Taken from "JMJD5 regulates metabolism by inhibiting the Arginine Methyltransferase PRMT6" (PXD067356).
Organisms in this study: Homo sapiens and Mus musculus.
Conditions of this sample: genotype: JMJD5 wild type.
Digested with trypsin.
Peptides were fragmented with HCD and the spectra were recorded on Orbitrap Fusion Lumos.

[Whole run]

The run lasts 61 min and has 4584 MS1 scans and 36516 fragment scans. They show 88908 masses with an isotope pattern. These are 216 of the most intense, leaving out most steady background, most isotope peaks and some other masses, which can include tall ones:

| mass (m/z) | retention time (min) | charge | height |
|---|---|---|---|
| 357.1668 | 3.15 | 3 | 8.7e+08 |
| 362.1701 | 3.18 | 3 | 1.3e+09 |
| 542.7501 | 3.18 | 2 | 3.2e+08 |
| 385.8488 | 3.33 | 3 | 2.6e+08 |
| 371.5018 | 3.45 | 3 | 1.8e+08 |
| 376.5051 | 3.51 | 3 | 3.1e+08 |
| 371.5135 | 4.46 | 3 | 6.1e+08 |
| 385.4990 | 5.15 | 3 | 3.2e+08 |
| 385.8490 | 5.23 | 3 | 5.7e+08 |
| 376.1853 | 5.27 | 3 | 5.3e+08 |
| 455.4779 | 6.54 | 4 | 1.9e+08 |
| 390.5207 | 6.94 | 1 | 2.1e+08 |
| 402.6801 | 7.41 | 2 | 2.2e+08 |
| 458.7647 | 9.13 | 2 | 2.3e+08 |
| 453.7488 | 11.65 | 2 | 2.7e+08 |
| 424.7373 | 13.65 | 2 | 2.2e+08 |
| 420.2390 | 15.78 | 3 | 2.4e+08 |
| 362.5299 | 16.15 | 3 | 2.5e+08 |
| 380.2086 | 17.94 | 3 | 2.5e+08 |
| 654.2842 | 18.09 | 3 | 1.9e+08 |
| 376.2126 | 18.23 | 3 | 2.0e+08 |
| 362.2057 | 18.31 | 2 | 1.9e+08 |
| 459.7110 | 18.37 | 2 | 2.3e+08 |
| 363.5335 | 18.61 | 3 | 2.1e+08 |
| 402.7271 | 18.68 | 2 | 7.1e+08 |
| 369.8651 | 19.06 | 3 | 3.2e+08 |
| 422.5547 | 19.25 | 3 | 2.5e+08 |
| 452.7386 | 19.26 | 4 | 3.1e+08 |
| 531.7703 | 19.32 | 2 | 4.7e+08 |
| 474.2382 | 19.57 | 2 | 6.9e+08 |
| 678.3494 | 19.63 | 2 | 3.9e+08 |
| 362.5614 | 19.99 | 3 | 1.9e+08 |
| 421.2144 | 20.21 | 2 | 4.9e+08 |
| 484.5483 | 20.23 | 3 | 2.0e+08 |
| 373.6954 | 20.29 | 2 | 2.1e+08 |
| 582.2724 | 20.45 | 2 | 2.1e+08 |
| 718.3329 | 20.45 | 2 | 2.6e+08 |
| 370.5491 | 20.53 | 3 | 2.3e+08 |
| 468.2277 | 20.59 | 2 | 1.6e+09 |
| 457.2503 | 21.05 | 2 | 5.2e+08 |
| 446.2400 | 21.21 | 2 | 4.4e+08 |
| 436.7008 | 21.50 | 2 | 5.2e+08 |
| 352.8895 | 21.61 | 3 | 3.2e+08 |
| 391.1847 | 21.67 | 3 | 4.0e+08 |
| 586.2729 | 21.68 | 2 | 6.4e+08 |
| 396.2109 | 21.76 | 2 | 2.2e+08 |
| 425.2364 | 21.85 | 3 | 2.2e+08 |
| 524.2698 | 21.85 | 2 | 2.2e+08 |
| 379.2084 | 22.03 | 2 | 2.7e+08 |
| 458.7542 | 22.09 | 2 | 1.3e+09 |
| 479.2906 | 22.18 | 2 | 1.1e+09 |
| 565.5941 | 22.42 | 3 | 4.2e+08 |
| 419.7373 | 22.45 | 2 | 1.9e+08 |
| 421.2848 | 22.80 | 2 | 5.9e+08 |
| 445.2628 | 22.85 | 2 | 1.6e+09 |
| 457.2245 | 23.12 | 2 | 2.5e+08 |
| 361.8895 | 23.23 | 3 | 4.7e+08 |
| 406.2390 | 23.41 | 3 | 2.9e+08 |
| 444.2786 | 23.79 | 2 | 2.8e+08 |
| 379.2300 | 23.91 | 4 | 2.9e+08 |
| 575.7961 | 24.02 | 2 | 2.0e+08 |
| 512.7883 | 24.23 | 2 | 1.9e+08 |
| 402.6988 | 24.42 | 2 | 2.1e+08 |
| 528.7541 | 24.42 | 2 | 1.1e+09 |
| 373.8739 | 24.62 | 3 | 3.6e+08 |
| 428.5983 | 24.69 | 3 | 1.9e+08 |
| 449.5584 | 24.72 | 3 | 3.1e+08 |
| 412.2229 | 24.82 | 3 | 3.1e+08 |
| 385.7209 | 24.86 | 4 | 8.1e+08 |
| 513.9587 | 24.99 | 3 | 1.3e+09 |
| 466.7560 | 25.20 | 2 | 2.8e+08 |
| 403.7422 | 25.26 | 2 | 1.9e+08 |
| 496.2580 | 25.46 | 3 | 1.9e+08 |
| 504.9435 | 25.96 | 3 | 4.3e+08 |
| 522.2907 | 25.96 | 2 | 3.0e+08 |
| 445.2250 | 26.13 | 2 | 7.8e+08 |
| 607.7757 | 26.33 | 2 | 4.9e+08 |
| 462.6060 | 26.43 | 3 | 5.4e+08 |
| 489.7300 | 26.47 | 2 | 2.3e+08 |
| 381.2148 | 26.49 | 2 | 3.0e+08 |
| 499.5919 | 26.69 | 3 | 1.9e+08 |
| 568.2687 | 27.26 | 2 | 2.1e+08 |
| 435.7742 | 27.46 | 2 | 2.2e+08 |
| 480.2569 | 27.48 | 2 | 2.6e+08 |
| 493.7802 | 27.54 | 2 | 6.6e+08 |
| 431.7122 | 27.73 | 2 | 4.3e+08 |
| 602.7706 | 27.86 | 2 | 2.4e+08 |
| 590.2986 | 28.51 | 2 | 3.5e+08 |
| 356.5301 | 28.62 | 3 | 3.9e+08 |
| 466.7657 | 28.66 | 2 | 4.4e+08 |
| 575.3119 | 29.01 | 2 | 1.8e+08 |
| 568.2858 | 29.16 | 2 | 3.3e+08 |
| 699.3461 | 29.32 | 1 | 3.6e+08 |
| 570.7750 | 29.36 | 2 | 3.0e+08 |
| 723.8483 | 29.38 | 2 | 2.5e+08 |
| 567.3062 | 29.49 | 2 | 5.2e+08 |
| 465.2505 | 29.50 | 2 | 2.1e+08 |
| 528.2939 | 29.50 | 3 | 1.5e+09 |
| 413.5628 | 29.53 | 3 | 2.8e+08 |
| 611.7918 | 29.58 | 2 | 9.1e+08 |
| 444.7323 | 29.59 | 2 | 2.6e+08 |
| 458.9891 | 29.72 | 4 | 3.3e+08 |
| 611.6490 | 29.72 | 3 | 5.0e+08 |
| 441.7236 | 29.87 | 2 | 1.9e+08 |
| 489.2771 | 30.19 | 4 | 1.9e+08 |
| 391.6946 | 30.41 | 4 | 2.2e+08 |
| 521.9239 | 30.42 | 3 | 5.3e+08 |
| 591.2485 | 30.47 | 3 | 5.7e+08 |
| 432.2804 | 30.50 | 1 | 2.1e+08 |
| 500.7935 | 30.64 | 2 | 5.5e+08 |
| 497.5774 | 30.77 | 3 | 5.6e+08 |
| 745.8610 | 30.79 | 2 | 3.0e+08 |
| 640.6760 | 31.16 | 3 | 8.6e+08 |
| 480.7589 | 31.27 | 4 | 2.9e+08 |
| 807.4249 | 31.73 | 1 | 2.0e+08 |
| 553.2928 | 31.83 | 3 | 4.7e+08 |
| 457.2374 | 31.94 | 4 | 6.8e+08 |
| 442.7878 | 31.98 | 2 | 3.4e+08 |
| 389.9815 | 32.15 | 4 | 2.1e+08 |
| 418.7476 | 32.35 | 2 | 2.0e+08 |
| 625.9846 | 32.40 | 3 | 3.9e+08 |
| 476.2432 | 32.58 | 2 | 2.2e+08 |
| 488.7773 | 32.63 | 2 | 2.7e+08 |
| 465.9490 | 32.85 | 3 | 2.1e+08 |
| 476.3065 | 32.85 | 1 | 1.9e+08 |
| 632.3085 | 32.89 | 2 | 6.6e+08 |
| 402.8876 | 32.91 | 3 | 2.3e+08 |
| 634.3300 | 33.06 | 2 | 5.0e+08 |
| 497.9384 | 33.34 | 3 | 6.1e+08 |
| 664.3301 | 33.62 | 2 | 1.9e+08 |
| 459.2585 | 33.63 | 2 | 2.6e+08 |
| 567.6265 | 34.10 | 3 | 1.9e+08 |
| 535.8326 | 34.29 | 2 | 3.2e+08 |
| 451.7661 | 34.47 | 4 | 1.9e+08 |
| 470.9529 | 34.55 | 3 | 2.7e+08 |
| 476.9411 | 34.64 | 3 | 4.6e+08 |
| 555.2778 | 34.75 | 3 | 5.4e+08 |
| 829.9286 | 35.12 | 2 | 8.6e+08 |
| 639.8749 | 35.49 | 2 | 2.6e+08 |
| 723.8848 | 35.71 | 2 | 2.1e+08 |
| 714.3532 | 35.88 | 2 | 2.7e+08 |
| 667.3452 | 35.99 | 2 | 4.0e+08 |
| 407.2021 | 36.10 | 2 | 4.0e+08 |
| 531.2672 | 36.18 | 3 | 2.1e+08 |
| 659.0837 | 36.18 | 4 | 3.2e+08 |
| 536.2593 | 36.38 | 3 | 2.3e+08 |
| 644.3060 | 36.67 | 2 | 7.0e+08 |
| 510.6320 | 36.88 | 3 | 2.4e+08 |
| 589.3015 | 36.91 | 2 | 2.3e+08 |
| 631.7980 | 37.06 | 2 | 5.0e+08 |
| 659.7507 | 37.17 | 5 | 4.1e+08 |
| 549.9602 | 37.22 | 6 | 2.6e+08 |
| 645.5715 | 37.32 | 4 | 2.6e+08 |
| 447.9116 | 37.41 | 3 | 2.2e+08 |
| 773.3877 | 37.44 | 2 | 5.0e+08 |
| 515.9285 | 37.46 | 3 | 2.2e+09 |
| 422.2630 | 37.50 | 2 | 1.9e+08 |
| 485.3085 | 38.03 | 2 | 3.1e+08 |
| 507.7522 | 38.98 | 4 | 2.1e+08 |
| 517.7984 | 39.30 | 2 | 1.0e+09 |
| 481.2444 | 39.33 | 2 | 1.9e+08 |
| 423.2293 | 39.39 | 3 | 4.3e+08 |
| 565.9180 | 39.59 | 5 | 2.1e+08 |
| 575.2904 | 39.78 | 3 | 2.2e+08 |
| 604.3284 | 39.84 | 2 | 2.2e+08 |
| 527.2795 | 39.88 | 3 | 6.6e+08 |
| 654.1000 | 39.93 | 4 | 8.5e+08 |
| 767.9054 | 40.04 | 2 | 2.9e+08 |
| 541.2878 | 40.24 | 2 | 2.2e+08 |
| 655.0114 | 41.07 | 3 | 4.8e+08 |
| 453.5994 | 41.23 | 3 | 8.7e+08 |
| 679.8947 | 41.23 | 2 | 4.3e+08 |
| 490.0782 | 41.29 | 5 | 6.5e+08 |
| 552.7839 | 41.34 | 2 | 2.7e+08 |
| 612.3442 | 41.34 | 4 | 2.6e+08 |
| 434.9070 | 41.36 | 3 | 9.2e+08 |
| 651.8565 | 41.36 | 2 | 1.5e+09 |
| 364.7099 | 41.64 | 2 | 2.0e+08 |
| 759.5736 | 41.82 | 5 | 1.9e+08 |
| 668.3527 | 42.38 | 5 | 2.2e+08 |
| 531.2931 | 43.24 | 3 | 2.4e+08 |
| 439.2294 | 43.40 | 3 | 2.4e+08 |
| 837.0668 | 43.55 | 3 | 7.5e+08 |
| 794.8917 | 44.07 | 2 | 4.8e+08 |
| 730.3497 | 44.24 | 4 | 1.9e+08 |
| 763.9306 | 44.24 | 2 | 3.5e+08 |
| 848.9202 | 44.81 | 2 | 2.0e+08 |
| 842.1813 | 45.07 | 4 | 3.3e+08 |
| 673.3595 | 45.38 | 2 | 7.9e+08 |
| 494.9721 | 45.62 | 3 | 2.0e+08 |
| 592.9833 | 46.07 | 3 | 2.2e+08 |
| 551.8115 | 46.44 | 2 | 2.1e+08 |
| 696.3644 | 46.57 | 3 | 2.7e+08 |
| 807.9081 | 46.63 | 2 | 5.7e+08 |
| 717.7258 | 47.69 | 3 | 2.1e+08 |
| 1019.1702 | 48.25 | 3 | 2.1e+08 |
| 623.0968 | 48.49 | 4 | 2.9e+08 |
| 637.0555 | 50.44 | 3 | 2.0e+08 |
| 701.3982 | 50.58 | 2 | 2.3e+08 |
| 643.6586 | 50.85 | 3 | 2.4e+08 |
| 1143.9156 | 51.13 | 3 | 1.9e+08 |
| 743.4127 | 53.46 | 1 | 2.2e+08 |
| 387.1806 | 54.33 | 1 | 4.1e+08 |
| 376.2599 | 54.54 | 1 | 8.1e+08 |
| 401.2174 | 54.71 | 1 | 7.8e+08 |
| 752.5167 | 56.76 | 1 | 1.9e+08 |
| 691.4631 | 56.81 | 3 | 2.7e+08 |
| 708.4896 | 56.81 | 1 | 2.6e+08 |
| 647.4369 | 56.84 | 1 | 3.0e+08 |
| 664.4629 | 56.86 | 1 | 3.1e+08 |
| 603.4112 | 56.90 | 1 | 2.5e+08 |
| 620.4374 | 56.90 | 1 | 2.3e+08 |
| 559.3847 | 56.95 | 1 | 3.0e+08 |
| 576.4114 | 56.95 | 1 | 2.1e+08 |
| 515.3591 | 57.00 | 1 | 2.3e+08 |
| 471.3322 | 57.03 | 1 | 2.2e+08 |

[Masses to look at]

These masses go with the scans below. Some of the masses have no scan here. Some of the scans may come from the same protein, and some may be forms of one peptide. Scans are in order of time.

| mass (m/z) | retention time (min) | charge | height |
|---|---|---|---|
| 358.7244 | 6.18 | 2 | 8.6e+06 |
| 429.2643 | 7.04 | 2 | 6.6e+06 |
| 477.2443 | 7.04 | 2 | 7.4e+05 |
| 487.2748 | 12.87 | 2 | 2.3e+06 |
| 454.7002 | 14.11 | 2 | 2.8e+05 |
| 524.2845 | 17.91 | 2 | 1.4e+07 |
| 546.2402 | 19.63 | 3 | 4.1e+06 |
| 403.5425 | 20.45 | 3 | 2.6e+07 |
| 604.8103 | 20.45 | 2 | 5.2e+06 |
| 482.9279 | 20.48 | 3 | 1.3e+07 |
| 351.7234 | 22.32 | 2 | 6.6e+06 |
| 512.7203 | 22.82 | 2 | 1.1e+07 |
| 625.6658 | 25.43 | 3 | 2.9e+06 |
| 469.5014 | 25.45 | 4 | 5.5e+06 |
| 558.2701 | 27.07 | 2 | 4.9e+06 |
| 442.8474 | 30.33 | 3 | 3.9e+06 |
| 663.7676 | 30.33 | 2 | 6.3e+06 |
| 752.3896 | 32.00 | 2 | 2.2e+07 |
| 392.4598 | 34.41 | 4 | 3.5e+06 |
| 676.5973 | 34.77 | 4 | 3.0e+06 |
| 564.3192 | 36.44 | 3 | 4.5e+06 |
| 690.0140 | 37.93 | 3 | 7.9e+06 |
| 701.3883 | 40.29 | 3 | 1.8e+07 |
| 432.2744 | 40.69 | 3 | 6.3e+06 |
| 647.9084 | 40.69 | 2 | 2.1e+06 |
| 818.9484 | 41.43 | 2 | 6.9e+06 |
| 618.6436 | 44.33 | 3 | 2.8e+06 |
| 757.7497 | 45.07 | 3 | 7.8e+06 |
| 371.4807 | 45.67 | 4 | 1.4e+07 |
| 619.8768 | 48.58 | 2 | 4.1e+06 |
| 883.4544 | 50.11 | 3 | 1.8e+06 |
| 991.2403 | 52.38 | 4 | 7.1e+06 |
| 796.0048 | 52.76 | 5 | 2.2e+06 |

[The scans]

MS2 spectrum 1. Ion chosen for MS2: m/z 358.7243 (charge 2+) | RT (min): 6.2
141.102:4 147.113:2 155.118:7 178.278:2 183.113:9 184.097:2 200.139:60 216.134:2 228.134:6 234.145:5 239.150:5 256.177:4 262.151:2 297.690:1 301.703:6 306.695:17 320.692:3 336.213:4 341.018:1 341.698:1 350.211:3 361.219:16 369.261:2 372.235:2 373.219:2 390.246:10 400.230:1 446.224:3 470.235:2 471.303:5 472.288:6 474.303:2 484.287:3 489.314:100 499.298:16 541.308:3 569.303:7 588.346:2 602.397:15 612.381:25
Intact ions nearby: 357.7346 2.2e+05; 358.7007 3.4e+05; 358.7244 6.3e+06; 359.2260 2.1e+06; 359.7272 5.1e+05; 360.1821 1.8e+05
Best hit: no peptide assigned

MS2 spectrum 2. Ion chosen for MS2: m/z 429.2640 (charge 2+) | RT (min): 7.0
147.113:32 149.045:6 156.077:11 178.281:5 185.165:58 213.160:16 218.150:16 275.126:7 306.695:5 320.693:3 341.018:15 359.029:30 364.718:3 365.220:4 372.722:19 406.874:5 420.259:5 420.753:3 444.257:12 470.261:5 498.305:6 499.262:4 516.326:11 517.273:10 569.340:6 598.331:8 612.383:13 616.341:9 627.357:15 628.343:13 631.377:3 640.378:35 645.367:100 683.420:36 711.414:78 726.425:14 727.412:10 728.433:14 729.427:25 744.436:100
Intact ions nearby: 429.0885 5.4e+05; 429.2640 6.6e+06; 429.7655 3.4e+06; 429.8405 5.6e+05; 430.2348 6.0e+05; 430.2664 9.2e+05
Best hit: IVERAAAK
Match confidence: near certain, 99%
Peak identities:
147.113  y1
218.150  y2
516.326  y5
645.367  y6
744.436  y7
372.722  y7++
213.160  b2
498.305  b4
569.340  b5
640.378  b6
320.693  b6++
711.414  b7
627.357  y6-H2O
628.343  y6-NH3
726.425  y7-H2O
727.412  y7-NH3
185.165  a2
612.383  a6
683.420  a7
420.259  precursor-H2O++
420.753  precursor-NH3++

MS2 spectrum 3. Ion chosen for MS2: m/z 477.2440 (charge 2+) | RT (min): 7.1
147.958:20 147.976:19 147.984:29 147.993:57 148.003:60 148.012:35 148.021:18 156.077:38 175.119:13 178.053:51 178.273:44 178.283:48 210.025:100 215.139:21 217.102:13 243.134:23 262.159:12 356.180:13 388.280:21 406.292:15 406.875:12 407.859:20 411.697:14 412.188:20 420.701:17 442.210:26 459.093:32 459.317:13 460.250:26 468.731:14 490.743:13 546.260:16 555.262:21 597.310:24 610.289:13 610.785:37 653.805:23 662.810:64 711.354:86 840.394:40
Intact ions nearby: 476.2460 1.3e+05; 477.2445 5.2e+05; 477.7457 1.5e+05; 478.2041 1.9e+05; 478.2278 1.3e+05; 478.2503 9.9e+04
Best hit: IENHEGVR
Match confidence: very likely, 85%
Next best: something unlisted (long shot, 15%)
Peak identities:
175.119  y1
460.250  y4
597.310  y5
711.354  y6
356.180  y6++
840.394  y7
420.701  y7++
243.134  b2
411.697  y7-H2O++
412.188  y7-NH3++
215.139  a2
468.731  precursor-NH3++

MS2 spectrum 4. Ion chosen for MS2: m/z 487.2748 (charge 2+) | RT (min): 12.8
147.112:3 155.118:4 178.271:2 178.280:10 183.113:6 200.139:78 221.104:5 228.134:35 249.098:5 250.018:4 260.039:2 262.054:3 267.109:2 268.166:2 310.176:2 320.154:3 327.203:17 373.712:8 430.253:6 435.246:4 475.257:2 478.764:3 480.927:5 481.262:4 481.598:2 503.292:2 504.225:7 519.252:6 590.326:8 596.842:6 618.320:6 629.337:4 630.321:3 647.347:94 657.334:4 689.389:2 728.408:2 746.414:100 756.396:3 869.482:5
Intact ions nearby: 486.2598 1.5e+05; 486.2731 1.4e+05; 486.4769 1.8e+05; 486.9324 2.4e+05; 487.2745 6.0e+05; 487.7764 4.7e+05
Best hit: NLVGSAREK
Match confidence: near certain, 99%
Peak identities:
147.112  y1
503.292  y4
590.326  y5
647.347  y6
746.414  y7
373.712  y7++
430.253  y8++
228.134  b2
327.203  b3
629.337  y6-H2O
630.321  y6-NH3
728.408  y7-H2O
310.176  b3-NH3
200.139  a2
478.764  precursor-NH3++

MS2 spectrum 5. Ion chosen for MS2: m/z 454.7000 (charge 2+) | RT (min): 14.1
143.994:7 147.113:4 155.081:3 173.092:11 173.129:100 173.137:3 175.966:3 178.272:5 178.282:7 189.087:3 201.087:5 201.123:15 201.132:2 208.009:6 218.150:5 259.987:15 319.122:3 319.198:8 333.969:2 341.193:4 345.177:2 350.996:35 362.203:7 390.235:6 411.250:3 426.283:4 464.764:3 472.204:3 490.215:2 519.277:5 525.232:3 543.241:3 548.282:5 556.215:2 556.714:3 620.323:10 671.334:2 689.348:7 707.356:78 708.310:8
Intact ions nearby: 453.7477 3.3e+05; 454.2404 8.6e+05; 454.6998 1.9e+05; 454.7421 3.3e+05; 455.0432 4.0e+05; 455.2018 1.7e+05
Best hit: AEC(cam)WSQK
Match confidence: very likely, 90%
Peak identities:
147.113  y1
362.203  y3
548.282  y4
708.310  y5
201.087  b2
345.177  y3-NH3
173.092  a2

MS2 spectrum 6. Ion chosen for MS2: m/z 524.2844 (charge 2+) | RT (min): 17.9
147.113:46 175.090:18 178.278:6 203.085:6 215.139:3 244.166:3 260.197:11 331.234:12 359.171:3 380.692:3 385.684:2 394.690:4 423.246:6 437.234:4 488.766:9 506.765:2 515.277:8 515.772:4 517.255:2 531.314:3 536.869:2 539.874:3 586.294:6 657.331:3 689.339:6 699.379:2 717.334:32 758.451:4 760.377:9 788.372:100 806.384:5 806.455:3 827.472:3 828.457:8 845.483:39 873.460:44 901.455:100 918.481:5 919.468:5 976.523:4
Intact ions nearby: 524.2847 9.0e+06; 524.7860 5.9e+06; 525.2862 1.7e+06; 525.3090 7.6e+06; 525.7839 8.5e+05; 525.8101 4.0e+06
Best hit: AMSARAEAIK
Match confidence: near certain, 99%
Peak identities:
147.113  y1
260.197  y2
331.234  y3
531.314  y5
758.451  y7
845.483  y8
423.246  y8++
976.523  y9
488.766  y9++
203.085  b2
517.255  b5
717.334  b7
359.171  b7++
788.372  b8
394.690  b8++
901.455  b9
827.472  y8-H2O
828.457  y8-NH3
385.684  b8-H2O++
175.090  a2
689.339  a7
760.377  a8
873.460  a9
515.277  precursor-H2O++
515.772  precursor-NH3++

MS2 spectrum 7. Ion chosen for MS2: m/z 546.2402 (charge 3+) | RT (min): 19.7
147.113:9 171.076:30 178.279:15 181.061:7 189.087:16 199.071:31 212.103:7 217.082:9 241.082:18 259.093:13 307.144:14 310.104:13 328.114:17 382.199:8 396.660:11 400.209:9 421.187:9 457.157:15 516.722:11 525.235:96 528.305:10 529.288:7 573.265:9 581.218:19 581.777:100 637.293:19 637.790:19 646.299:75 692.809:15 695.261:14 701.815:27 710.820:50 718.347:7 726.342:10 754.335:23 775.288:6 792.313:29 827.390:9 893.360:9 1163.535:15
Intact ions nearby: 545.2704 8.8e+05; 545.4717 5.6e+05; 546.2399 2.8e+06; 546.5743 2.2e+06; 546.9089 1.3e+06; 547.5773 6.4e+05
Best hit: ESEEIRTPNC(cam)NC(cam)K
Match confidence: near certain, 99%
Peak identities:
147.113  y1
307.144  y2
421.187  y3
581.218  y4
695.261  y5
792.313  y6
396.660  y6++
893.360  y7
525.235  y8++
581.777  y9++
646.299  y10++
710.820  y11++
754.335  y12++
217.082  b2
775.288  y6-NH3
516.722  y8-NH3++
573.265  y9-NH3++
637.293  y10-H2O++
637.790  y10-NH3++
701.815  y11-H2O++
199.071  b2-H2O
328.114  b3-H2O
457.157  b4-H2O
726.342  b6-H2O
827.390  b7-H2O
189.087  a2
212.103  PN internal
241.082  EE-H2O internal
259.093  EE internal

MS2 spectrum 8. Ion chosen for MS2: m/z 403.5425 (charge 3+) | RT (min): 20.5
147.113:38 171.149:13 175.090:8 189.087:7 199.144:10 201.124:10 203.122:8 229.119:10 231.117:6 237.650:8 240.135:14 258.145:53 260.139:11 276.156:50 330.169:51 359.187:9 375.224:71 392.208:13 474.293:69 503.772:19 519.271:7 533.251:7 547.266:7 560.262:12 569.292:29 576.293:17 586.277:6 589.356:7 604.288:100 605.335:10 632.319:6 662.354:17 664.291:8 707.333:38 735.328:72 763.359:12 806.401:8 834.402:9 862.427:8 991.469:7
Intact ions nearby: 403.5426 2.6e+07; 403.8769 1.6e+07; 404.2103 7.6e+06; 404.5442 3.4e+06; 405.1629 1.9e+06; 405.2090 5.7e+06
Best hit: AMRSTGMVVEK
Match confidence: near certain, 99%
Peak identities:
147.113  y1
276.156  y2
375.224  y3
474.293  y4
237.650  y4++
605.335  y5
662.354  y6
503.772  y9++
569.292  y10++
359.187  b3
547.266  b5
604.288  b6
735.328  b7
834.402  b8
258.145  y2-H2O
586.277  b6-H2O
175.090  a2
519.271  a5
576.293  a6
707.333  a7
806.401  a8
171.149  VV-CO internal
189.087  ST internal
199.144  VV internal
201.124  VE-CO internal
203.122  MV-CO internal
229.119  VE internal
231.117  MV internal

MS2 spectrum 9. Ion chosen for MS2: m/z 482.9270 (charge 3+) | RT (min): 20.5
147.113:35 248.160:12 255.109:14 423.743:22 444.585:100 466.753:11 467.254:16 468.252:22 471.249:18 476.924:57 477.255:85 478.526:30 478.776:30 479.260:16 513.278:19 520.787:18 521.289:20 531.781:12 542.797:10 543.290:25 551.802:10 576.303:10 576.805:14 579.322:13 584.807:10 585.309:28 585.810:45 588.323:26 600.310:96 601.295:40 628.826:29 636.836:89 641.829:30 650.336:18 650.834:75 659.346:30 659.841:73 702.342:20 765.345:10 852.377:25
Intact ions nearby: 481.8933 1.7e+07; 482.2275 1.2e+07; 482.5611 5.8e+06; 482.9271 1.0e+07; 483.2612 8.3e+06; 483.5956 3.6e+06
Best hit: DRLSETVRQNTK
Match confidence: near certain, 99%
Peak identities:
147.113  y1
248.160  y2
423.743  y7++
531.781  y9++
588.323  y10++
444.585  y11+++
601.295  b5
702.342  b6
479.260  b8++
543.290  b9++
600.310  b10++
650.834  b11++
579.322  y10-H2O++
255.109  b2-NH3
641.829  b11-H2O++
476.924  precursor-H2O+++
477.255  precursor-NH3+++

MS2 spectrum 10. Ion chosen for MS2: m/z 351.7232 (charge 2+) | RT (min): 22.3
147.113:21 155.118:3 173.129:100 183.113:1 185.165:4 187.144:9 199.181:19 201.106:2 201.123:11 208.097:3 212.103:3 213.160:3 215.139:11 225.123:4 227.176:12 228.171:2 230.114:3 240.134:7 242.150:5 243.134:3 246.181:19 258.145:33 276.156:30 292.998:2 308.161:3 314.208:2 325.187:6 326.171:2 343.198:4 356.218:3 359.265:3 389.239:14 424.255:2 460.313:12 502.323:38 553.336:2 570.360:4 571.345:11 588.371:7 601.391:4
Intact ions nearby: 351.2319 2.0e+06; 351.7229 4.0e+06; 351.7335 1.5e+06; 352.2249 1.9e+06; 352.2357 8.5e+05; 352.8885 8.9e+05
Best hit: none found

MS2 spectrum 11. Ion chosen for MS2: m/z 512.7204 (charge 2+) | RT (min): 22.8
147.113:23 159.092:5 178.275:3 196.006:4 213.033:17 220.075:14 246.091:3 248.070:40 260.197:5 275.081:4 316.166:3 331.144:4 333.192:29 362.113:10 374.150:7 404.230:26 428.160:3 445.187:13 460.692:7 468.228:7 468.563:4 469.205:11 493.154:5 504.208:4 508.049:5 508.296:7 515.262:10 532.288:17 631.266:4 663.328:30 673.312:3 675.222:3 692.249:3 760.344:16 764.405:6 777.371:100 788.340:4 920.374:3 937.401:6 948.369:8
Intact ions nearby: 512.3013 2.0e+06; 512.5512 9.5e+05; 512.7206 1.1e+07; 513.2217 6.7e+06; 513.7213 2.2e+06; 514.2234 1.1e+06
Best hit: SC(cam)NMQAWK
Match confidence: near certain, 99%
Peak identities:
147.113  y1
333.192  y2
404.230  y3
532.288  y4
663.328  y5
777.371  y6
937.401  y7
469.205  y7++
248.070  b2
362.113  b3
493.154  b4
692.249  b6
316.166  y2-NH3
515.262  y4-NH3
760.344  y6-NH3
920.374  y7-NH3
460.692  y7-NH3++
675.222  b6-NH3
220.075  a2
504.208  precursor-NH3++
246.091  NM internal
275.081  C(cam)N internal
331.144  MQA internal
374.150  NMQ internal
445.187  NMQA internal
159.092  imm W

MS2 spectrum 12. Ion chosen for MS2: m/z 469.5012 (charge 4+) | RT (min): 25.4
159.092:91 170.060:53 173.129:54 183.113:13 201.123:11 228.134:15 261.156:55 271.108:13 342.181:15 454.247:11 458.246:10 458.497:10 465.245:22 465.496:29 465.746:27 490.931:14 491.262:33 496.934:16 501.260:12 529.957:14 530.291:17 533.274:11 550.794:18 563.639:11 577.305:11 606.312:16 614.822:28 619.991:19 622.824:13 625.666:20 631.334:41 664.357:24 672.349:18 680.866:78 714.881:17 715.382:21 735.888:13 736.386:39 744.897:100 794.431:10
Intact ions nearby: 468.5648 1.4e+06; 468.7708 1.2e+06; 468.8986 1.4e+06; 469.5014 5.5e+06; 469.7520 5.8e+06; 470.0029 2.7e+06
Best hit: WTVQVASSQRRVTDNK
Match confidence: very likely, 90%
Peak identities:
261.156  y2
631.334  y11++
680.866  y12++
454.247  y12+++
744.897  y13++
496.934  y13+++
794.431  y14++
529.957  y14+++
563.639  y15+++
622.824  y11-NH3++
672.349  y12-NH3++
735.888  y13-H2O++
736.386  y13-NH3++
465.245  precursor-NH3++++
625.666  precursor+++
173.129  TV-CO internal
183.113  TV-H2O internal
201.123  TV internal
228.134  VQ internal
159.092  imm W
465.496  precursor-NH3++++ isotope
465.746  precursor-NH3++++ 2nd isotope
530.291  y14+++ isotope

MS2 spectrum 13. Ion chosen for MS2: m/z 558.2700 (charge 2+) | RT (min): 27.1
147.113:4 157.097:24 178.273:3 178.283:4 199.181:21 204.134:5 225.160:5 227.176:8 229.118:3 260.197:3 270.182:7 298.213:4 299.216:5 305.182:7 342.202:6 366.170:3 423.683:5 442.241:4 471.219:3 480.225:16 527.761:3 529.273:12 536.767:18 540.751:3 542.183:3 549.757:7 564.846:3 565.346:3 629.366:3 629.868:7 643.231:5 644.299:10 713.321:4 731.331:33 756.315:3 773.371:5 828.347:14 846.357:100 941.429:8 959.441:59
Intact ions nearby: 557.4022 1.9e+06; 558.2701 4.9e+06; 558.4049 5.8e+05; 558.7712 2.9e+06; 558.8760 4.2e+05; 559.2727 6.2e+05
Best hit: (carb)-LLDSDSHTGK
Match confidence: likely, 80%
Next best: something unlisted (long shot, 20%)
Peak identities:
147.113  y1
204.134  y2
305.182  y3
442.241  y4
529.273  y5
644.299  y6
731.331  y7
366.170  y7++
846.357  y8
423.683  y8++
959.441  y9
480.225  y9++
157.097  b1
270.182  b2
713.321  y7-H2O
828.347  y8-H2O
941.429  y9-H2O
471.219  y9-H2O++
549.757  precursor-NH3++
229.118  LD internal

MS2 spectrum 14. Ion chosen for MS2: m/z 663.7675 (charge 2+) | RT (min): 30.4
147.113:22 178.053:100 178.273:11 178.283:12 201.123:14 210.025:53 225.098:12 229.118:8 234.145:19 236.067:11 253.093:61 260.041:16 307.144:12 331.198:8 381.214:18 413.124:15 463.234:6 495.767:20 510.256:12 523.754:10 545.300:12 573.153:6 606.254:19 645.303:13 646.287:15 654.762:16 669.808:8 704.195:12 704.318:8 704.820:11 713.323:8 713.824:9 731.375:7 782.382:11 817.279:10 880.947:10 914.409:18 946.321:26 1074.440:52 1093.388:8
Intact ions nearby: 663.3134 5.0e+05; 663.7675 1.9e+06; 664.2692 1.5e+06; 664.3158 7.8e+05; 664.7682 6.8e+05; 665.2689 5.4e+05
Best hit: DHC(cam)C(cam)MLEFSK
Match confidence: near certain, 99%
Peak identities:
147.113  y1
234.145  y2
381.214  y3
510.256  y4
914.409  y7
1074.440  y8
606.254  y9++
253.093  b2
413.124  b3
573.153  b4
704.195  b5
817.279  b6
946.321  b7
1093.388  b8
225.098  a2
654.762  precursor-H2O++

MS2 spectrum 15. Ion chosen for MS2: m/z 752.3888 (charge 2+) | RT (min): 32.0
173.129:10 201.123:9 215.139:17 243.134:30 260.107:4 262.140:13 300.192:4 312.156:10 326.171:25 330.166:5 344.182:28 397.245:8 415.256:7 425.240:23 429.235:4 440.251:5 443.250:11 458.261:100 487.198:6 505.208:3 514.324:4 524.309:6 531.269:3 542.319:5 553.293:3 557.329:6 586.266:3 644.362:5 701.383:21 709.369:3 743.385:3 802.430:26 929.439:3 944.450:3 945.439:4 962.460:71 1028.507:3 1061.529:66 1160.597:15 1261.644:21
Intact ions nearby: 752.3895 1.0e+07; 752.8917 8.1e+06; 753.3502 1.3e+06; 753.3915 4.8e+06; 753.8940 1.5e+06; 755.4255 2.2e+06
Best hit: LETVVC(cam)TGSVPVDK
Match confidence: near certain, 99%
Peak identities:
262.140  y2
458.261  y4
557.329  y5
644.362  y6
701.383  y7
802.430  y8
962.460  y9
1061.529  y10
531.269  y10++
1160.597  y11
1261.644  y12
243.134  b2
344.182  b3
443.250  b4
542.319  b5
440.251  y4-H2O
944.450  y9-H2O
945.439  y9-NH3
326.171  b3-H2O
425.240  b4-H2O
524.309  b5-H2O
929.439  b9-H2O
1028.507  b10-H2O
215.139  a2
415.256  a4
514.324  a5
743.385  precursor-H2O++
173.129  TV-CO internal
201.123  TV internal
260.107  VC(cam) internal
300.192  TVV internal
312.156  PVD internal
330.166  ETV internal
429.235  ETVV internal

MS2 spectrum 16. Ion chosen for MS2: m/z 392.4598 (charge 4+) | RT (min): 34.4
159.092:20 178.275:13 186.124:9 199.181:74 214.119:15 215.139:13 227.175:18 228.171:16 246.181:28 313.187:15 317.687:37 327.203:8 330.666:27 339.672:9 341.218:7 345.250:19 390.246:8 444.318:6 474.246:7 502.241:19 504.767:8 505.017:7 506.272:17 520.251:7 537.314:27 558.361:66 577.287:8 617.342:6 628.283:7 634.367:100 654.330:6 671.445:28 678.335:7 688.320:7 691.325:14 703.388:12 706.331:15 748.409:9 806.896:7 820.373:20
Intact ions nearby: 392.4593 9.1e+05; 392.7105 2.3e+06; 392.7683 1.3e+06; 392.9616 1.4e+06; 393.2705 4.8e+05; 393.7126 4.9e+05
Best hit: IEYRAWNPFRSK
Match confidence: very likely, 90%
Peak identities:
390.246  y3
537.314  y4
634.367  y5
317.687  y5++
748.409  y6
474.246  b11+++
617.342  y5-NH3
654.330  y10-NH3++
215.139  a2
520.251  EYRA internal
577.287  YRAW internal
159.092  imm W

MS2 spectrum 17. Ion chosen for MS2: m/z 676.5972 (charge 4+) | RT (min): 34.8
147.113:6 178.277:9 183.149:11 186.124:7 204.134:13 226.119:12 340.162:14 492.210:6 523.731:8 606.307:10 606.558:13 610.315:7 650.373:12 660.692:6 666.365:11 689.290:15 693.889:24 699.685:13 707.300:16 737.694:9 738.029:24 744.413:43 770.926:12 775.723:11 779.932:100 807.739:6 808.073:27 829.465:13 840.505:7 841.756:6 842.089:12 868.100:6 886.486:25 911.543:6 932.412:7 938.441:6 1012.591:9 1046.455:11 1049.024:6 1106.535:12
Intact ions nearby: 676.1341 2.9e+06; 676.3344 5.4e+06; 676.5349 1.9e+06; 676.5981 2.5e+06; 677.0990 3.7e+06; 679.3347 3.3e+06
Best hit: FSEQGGTPQNVATSSSLTAHLRSLSK
Match confidence: very likely, 90%
Peak identities:
147.113  y1
840.505  y7
911.543  y8
1012.591  y9
650.373  y12++
693.889  y13++
744.413  y14++
779.932  y15++
829.465  y16++
886.486  y17++
666.365  y19+++
492.210  b4
707.300  b7
932.412  b9
1046.455  b10
770.926  y15-H2O++
689.290  b7-H2O
226.119  PQ internal
340.162  PQN internal

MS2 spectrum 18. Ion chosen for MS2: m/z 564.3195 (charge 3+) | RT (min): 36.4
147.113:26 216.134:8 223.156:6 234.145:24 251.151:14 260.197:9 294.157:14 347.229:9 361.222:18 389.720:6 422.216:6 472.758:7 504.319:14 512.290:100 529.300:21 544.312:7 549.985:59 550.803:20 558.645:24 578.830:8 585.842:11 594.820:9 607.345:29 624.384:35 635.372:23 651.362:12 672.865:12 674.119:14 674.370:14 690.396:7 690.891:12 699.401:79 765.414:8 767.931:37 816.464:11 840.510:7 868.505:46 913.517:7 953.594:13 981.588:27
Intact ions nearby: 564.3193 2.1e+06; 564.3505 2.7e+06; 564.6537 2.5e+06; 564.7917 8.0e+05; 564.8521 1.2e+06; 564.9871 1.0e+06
Best hit: (carb)-IHQIRSPPQLMLSK
Match confidence: likely, 80%
Next best: something unlisted (long shot, 20%)
Peak identities:
147.113  y1
234.145  y2
347.229  y3
816.464  y7
913.517  y8
578.830  y10++
635.372  y11++
699.401  y12++
767.931  y13++
512.290  y13+++
294.157  b2
422.216  b3
389.720  b6++
550.803  b9++
607.345  b10++
672.865  b11++
216.134  y2-H2O
690.396  y12-H2O++
690.891  y12-NH3++
674.370  b5-NH3
558.645  precursor-NH3+++

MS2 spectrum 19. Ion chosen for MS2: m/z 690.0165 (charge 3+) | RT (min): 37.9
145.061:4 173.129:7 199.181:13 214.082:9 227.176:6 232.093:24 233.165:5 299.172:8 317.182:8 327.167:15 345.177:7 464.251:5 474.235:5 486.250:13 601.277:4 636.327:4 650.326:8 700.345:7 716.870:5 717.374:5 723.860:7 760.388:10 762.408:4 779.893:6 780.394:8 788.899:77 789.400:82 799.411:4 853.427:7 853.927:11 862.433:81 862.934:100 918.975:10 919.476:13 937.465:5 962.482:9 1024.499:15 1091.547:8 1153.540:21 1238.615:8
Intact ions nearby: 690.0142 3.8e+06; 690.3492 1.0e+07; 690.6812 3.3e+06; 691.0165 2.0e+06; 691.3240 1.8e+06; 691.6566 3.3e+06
Best hit: SGSLFGSSRVQYVVDHAMK
Match confidence: near certain, 99%
Peak identities:
486.250  y4
601.277  y5
700.345  y6
799.411  y7
962.482  y8
716.870  y12++
760.388  y13++
788.899  y14++
862.433  y15++
918.975  y16++
145.061  b2
232.093  b3
345.177  b4
779.893  y14-H2O++
853.427  y15-H2O++
853.927  y15-NH3++
214.082  b3-H2O
327.167  b4-H2O
474.235  b5-H2O
317.182  a4
717.374  y12++ isotope
780.394  y14-H2O++ isotope
789.400  y14++ isotope
862.934  y15++ isotope
919.476  y16++ isotope

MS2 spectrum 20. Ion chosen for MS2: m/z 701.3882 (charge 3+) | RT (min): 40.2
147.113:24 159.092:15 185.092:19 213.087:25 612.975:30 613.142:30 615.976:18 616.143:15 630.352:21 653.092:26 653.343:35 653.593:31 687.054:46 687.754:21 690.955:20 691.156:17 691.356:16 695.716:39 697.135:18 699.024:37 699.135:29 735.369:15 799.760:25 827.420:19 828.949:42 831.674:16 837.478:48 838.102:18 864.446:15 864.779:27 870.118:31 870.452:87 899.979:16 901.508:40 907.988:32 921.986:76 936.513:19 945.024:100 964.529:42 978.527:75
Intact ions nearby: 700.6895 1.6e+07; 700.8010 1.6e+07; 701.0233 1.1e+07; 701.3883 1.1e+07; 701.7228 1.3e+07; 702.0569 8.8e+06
Best hit: (carb)-GLSQSALPYRRSVPTWLK
Match confidence: long shot, 35%
Next best: something unlisted (likely, 65%)
Peak identities:
147.113  y1
837.478  y14++
901.508  y15++
945.024  y16++
630.352  y16+++
828.949  b15++
921.986  b16++
978.527  b17++
936.513  y16-NH3++
695.716  precursor-NH3+++
159.092  imm W

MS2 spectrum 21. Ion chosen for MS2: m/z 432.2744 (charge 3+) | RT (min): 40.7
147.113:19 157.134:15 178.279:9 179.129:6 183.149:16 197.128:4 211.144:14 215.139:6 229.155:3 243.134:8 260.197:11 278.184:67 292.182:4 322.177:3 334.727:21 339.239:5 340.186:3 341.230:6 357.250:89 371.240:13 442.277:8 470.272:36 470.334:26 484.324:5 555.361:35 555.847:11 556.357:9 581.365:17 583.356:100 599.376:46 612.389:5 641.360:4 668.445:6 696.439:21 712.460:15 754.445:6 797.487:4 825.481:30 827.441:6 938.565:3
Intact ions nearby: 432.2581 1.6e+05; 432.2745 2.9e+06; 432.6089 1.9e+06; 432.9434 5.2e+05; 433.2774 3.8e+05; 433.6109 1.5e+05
Best hit: AIREIIELPLK
Match confidence: near certain, 99%
Peak identities:
147.113  y1
260.197  y2
357.250  y3
179.129  y3++
470.334  y4
599.376  y5
712.460  y6
555.847  y9++
612.389  y10++
341.230  b3
470.272  b4
583.356  b5
292.182  b5++
696.439  b6
825.481  b7
938.565  b8
339.239  y3-H2O
581.365  y5-H2O
157.134  a2
442.277  a4
555.361  a5
668.445  a6
797.487  a7
183.149  LP-CO internal
211.144  LP internal
215.139  EI-CO internal
243.134  EI internal
322.177  ELP-H2O internal
340.186  ELP internal

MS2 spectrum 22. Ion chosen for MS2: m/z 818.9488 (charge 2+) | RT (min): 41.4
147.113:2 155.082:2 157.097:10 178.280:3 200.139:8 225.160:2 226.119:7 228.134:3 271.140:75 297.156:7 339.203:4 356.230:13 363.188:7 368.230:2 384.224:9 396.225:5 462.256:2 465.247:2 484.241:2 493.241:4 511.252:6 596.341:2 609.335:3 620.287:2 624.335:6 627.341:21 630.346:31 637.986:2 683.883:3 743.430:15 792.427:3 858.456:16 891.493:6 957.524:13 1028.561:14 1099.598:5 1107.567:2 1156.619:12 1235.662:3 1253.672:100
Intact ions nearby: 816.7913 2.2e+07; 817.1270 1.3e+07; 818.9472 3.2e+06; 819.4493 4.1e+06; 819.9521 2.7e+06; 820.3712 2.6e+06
Best hit: GVNLPGAAVDLPAVSEK
Match confidence: near certain, 99%
Peak identities:
147.113  y1
363.188  y3
462.256  y4
630.346  y6
743.430  y7
858.456  y8
957.524  y9
1028.561  y10
1099.598  y11
1156.619  y12
1253.672  y13
627.341  y13++
683.883  y14++
157.097  b2
271.140  b3
384.224  b4
609.335  b7
1235.662  y13-H2O
356.230  a4
155.082  PG internal
200.139  NL-CO internal
226.119  PGA internal
228.134  NL internal
297.156  PGAA internal
339.203  LPGA internal
396.225  PGAAV internal
484.241  PAVSE internal
511.252  PGAAVD internal

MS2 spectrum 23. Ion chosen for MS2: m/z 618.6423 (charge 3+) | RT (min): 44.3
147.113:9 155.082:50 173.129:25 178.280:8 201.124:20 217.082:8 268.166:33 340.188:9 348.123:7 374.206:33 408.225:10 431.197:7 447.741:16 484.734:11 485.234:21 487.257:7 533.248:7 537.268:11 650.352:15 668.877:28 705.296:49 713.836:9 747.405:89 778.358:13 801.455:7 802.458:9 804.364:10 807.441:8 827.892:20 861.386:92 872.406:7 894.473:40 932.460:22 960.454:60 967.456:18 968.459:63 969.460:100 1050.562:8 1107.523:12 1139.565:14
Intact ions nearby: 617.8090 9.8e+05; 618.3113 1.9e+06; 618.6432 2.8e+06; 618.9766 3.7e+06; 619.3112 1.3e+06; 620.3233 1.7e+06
Best hit: NRFDGDVGVFPLEFNK
Match confidence: near certain, 99%
Peak identities:
147.113  y1
408.225  y3
537.268  y4
650.352  y5
747.405  y6
374.206  y6++
894.473  y7
447.741  y7++
1050.562  y9
533.248  b4
705.296  b6
804.364  b7
861.386  b8
431.197  b8++
960.454  b9
1107.523  b10
932.460  a9
340.188  PLE internal
487.257  FPLE internal

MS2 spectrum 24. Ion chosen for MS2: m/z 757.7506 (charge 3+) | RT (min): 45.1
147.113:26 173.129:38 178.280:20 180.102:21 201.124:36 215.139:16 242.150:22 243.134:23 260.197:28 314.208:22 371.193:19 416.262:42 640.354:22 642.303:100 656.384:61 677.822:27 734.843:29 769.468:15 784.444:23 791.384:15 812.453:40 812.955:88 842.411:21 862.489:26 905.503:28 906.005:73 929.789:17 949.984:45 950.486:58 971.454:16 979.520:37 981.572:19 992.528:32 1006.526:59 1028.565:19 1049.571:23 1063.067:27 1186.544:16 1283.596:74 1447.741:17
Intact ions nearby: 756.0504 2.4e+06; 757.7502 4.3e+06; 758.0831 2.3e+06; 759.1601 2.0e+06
Best hit: SLLM(ox)SVGPIQSLQMLPQQRK isolated at M+1
Match confidence: very likely, 90%
Peak identities:
147.113  y1
656.384  y5
769.468  y6
1028.565  y8
812.453  y14++
905.503  y16++
201.124  b2
314.208  b3
173.129  a2
812.955  y14++ isotope
906.005  y16++ isotope

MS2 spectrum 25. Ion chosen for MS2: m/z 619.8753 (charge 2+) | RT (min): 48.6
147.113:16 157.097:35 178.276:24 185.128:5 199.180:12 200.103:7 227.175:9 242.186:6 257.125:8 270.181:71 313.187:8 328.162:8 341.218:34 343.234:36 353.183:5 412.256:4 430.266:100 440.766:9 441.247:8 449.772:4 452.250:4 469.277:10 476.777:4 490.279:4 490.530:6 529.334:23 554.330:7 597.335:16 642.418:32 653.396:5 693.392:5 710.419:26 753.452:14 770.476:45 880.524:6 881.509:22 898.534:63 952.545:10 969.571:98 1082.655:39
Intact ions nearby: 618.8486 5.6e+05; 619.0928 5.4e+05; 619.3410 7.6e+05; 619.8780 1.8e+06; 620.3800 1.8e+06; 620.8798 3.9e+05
Best hit: (carb)-LLAQQLVSPVK
Match confidence: very likely, 85%
Next best: something unlisted (long shot, 15%)
Peak identities:
147.113  y1
343.234  y3
430.266  y4
529.334  y5
642.418  y6
770.476  y7
898.534  y8
449.772  y8++
969.571  y9
1082.655  y10
157.097  b1
270.181  b2
341.218  b3
469.277  b4
597.335  b5
710.419  b6
412.256  y4-H2O
753.452  y7-NH3
880.524  y8-H2O
881.509  y8-NH3
440.766  y8-H2O++
952.545  y9-NH3
476.777  y9-NH3++
452.250  b4-NH3
693.392  b6-NH3
242.186  a2
185.128  LA internal
200.103  AQ internal
257.125  QQ internal
313.187  LAQ internal
328.162  AQQ internal
441.247  LAQQ internal

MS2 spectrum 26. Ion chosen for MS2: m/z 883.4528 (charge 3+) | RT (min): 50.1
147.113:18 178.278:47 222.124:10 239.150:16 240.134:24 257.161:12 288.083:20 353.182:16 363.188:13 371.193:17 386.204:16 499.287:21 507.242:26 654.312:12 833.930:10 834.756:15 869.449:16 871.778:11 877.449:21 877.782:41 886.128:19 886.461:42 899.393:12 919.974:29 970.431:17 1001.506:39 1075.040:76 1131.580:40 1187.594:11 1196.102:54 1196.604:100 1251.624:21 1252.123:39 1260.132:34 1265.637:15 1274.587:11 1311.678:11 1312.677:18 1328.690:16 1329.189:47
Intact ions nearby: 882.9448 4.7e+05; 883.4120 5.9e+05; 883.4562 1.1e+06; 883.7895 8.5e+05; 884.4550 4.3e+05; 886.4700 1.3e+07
Best hit: KQEIFYTAIVNRTIANMFGSSEK isolated at M+1
Match confidence: very likely, 90%
Peak identities:
147.113  y1
363.188  y3
507.242  y5
654.312  y6
899.393  y8
970.431  y9
833.930  y15++
869.449  y16++
919.974  y17++
1001.506  y18++
1075.040  y19++
1131.580  y20++
1196.102  y21++
1260.132  y22++
257.161  b2
386.204  b3
499.287  b4
1187.594  y21-NH3++
1251.624  y22-NH3++
239.150  b2-H2O
240.134  b2-NH3
877.449  precursor-NH3+++
353.182  QEI-H2O internal
371.193  QEI internal
877.782  precursor-NH3+++ isotope
1196.604  y21++ isotope
1252.123  y22-NH3++ isotope

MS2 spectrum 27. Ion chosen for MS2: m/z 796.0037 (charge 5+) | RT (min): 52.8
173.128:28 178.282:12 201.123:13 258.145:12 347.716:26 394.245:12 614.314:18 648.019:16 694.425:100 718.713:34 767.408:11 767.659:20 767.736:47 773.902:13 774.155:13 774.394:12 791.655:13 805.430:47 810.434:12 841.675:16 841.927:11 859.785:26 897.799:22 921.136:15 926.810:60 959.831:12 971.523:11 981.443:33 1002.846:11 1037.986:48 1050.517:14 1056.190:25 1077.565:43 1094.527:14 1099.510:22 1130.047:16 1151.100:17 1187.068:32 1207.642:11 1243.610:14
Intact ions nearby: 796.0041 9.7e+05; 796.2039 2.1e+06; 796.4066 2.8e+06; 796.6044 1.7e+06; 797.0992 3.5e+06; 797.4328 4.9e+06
Best hit: SLGIENPVC(cam)EVSNYLFPDC(cam)RVISGHQEALRFLQK
Match confidence: very likely, 90%
Peak identities:
971.523  y16++
648.019  y16+++
1077.565  y18++
718.713  y18+++
1151.100  y19++
767.736  y19+++
1207.642  y20++
805.430  y20+++
859.785  y21+++
897.799  y22+++
926.810  y23+++
959.831  y24+++
1002.846  y25+++
1056.190  y26+++
201.123  b2
258.145  b3
614.314  b6
810.434  b8
1099.510  b10
394.245  y6-NH3++
173.128  a2

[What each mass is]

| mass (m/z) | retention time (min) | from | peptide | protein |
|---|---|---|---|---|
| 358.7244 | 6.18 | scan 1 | no label | - |
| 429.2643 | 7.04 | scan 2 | IVERAAAK | HELLS |
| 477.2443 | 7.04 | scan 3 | IENHEGVR | PKM |
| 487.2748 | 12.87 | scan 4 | NLVGSAREK | TTLL5 |
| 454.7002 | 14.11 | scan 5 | AEC(cam)WSQK | XRN1 |
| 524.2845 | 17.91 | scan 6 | AMSARAEAIK | RPL29 |
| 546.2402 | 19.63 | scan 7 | ESEEIRTPNC(cam)NC(cam)K | FNIP1 |
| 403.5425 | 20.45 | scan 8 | AMRSTGMVVEK | FNIP1 |
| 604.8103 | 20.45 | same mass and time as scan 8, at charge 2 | AMRSTGMVVEK | FNIP1 |
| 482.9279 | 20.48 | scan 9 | DRLSETVRQNTK | HELLS |
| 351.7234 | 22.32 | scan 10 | no label | - |
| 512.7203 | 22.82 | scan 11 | SC(cam)NMQAWK | MCAT |
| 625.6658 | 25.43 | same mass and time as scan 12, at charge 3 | WTVQVASSQRRVTDNK | FNIP1 |
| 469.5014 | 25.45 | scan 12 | WTVQVASSQRRVTDNK | FNIP1 |
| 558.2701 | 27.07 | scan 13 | (carb)-LLDSDSHTGK (uncertain) | FNIP1, if the peptide is right |
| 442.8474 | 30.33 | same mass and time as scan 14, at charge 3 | DHC(cam)C(cam)MLEFSK | FNIP1 |
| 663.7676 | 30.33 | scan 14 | DHC(cam)C(cam)MLEFSK | FNIP1 |
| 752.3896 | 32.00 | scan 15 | LETVVC(cam)TGSVPVDK | FNIP1 |
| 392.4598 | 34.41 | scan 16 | IEYRAWNPFRSK | FBL |
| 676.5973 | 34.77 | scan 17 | FSEQGGTPQNVATSSSLTAHLRSLSK | ANAPC1 |
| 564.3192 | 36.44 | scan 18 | (carb)-IHQIRSPPQLMLSK (uncertain) | FNIP1, if the peptide is right |
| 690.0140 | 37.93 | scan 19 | SGSLFGSSRVQYVVDHAMK | ANAPC1 |
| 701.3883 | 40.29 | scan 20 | (carb)-GLSQSALPYRRSVPTWLK (only a guess) | RPS13, if the peptide is right |
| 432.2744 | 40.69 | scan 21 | AIREIIELPLK | AFG2A |
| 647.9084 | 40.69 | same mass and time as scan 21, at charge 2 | AIREIIELPLK | AFG2A |
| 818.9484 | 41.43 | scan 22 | GVNLPGAAVDLPAVSEK | PKM |
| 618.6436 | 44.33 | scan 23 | NRFDGDVGVFPLEFNK | TWNK |
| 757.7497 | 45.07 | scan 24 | SLLM(ox)SVGPIQSLQMLPQQRK isolated at M+1 | RBM33 |
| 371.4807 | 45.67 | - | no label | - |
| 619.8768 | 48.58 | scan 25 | (carb)-LLAQQLVSPVK | MCAT |
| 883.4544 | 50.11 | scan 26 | KQEIFYTAIVNRTIANMFGSSEK isolated at M+1 | HELLS |
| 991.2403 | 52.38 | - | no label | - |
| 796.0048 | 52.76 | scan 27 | SLGIENPVC(cam)EVSNYLFPDC(cam)RVISGHQEALRFLQK | MCAT |

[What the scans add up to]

- Scans 2, 9 and 26: 3 peptides of Lymphoid-specific helicase (HELLS, Q9NRZ9). These scans cover residues 185-196, 475-497 and 732-739 of its 838 residues.
- Scans 3 and 22: 2 peptides of Pyruvate kinase PKM (PKM, P14618). These scans cover residues 208-224 and 271-278 of its 531 residues.
- Scans 7, 8, 12, 14 and 15: 5 peptides of Folliculin-interacting protein 1 (FNIP1, Q8TF40). These scans cover residues 599-611, 678-691, 721-731, 862-871 and 1057-1072 of its 1166 residues. Scans 13 and 18 may belong here too.
- Scans 11, 25 and 27: 3 peptides of Malonyl-CoA-acyl carrier protein transacylase, mitochondrial (MCAT, Q8IVS2). These scans cover residues 217-250, 315-325 and 360-367 of its 390 residues.
- Scans 17 and 19: 2 peptides of Anaphase-promoting complex subunit 1 (ANAPC1, Q9H1A4). These scans cover residues 227-245 and 285-310 of its 1944 residues.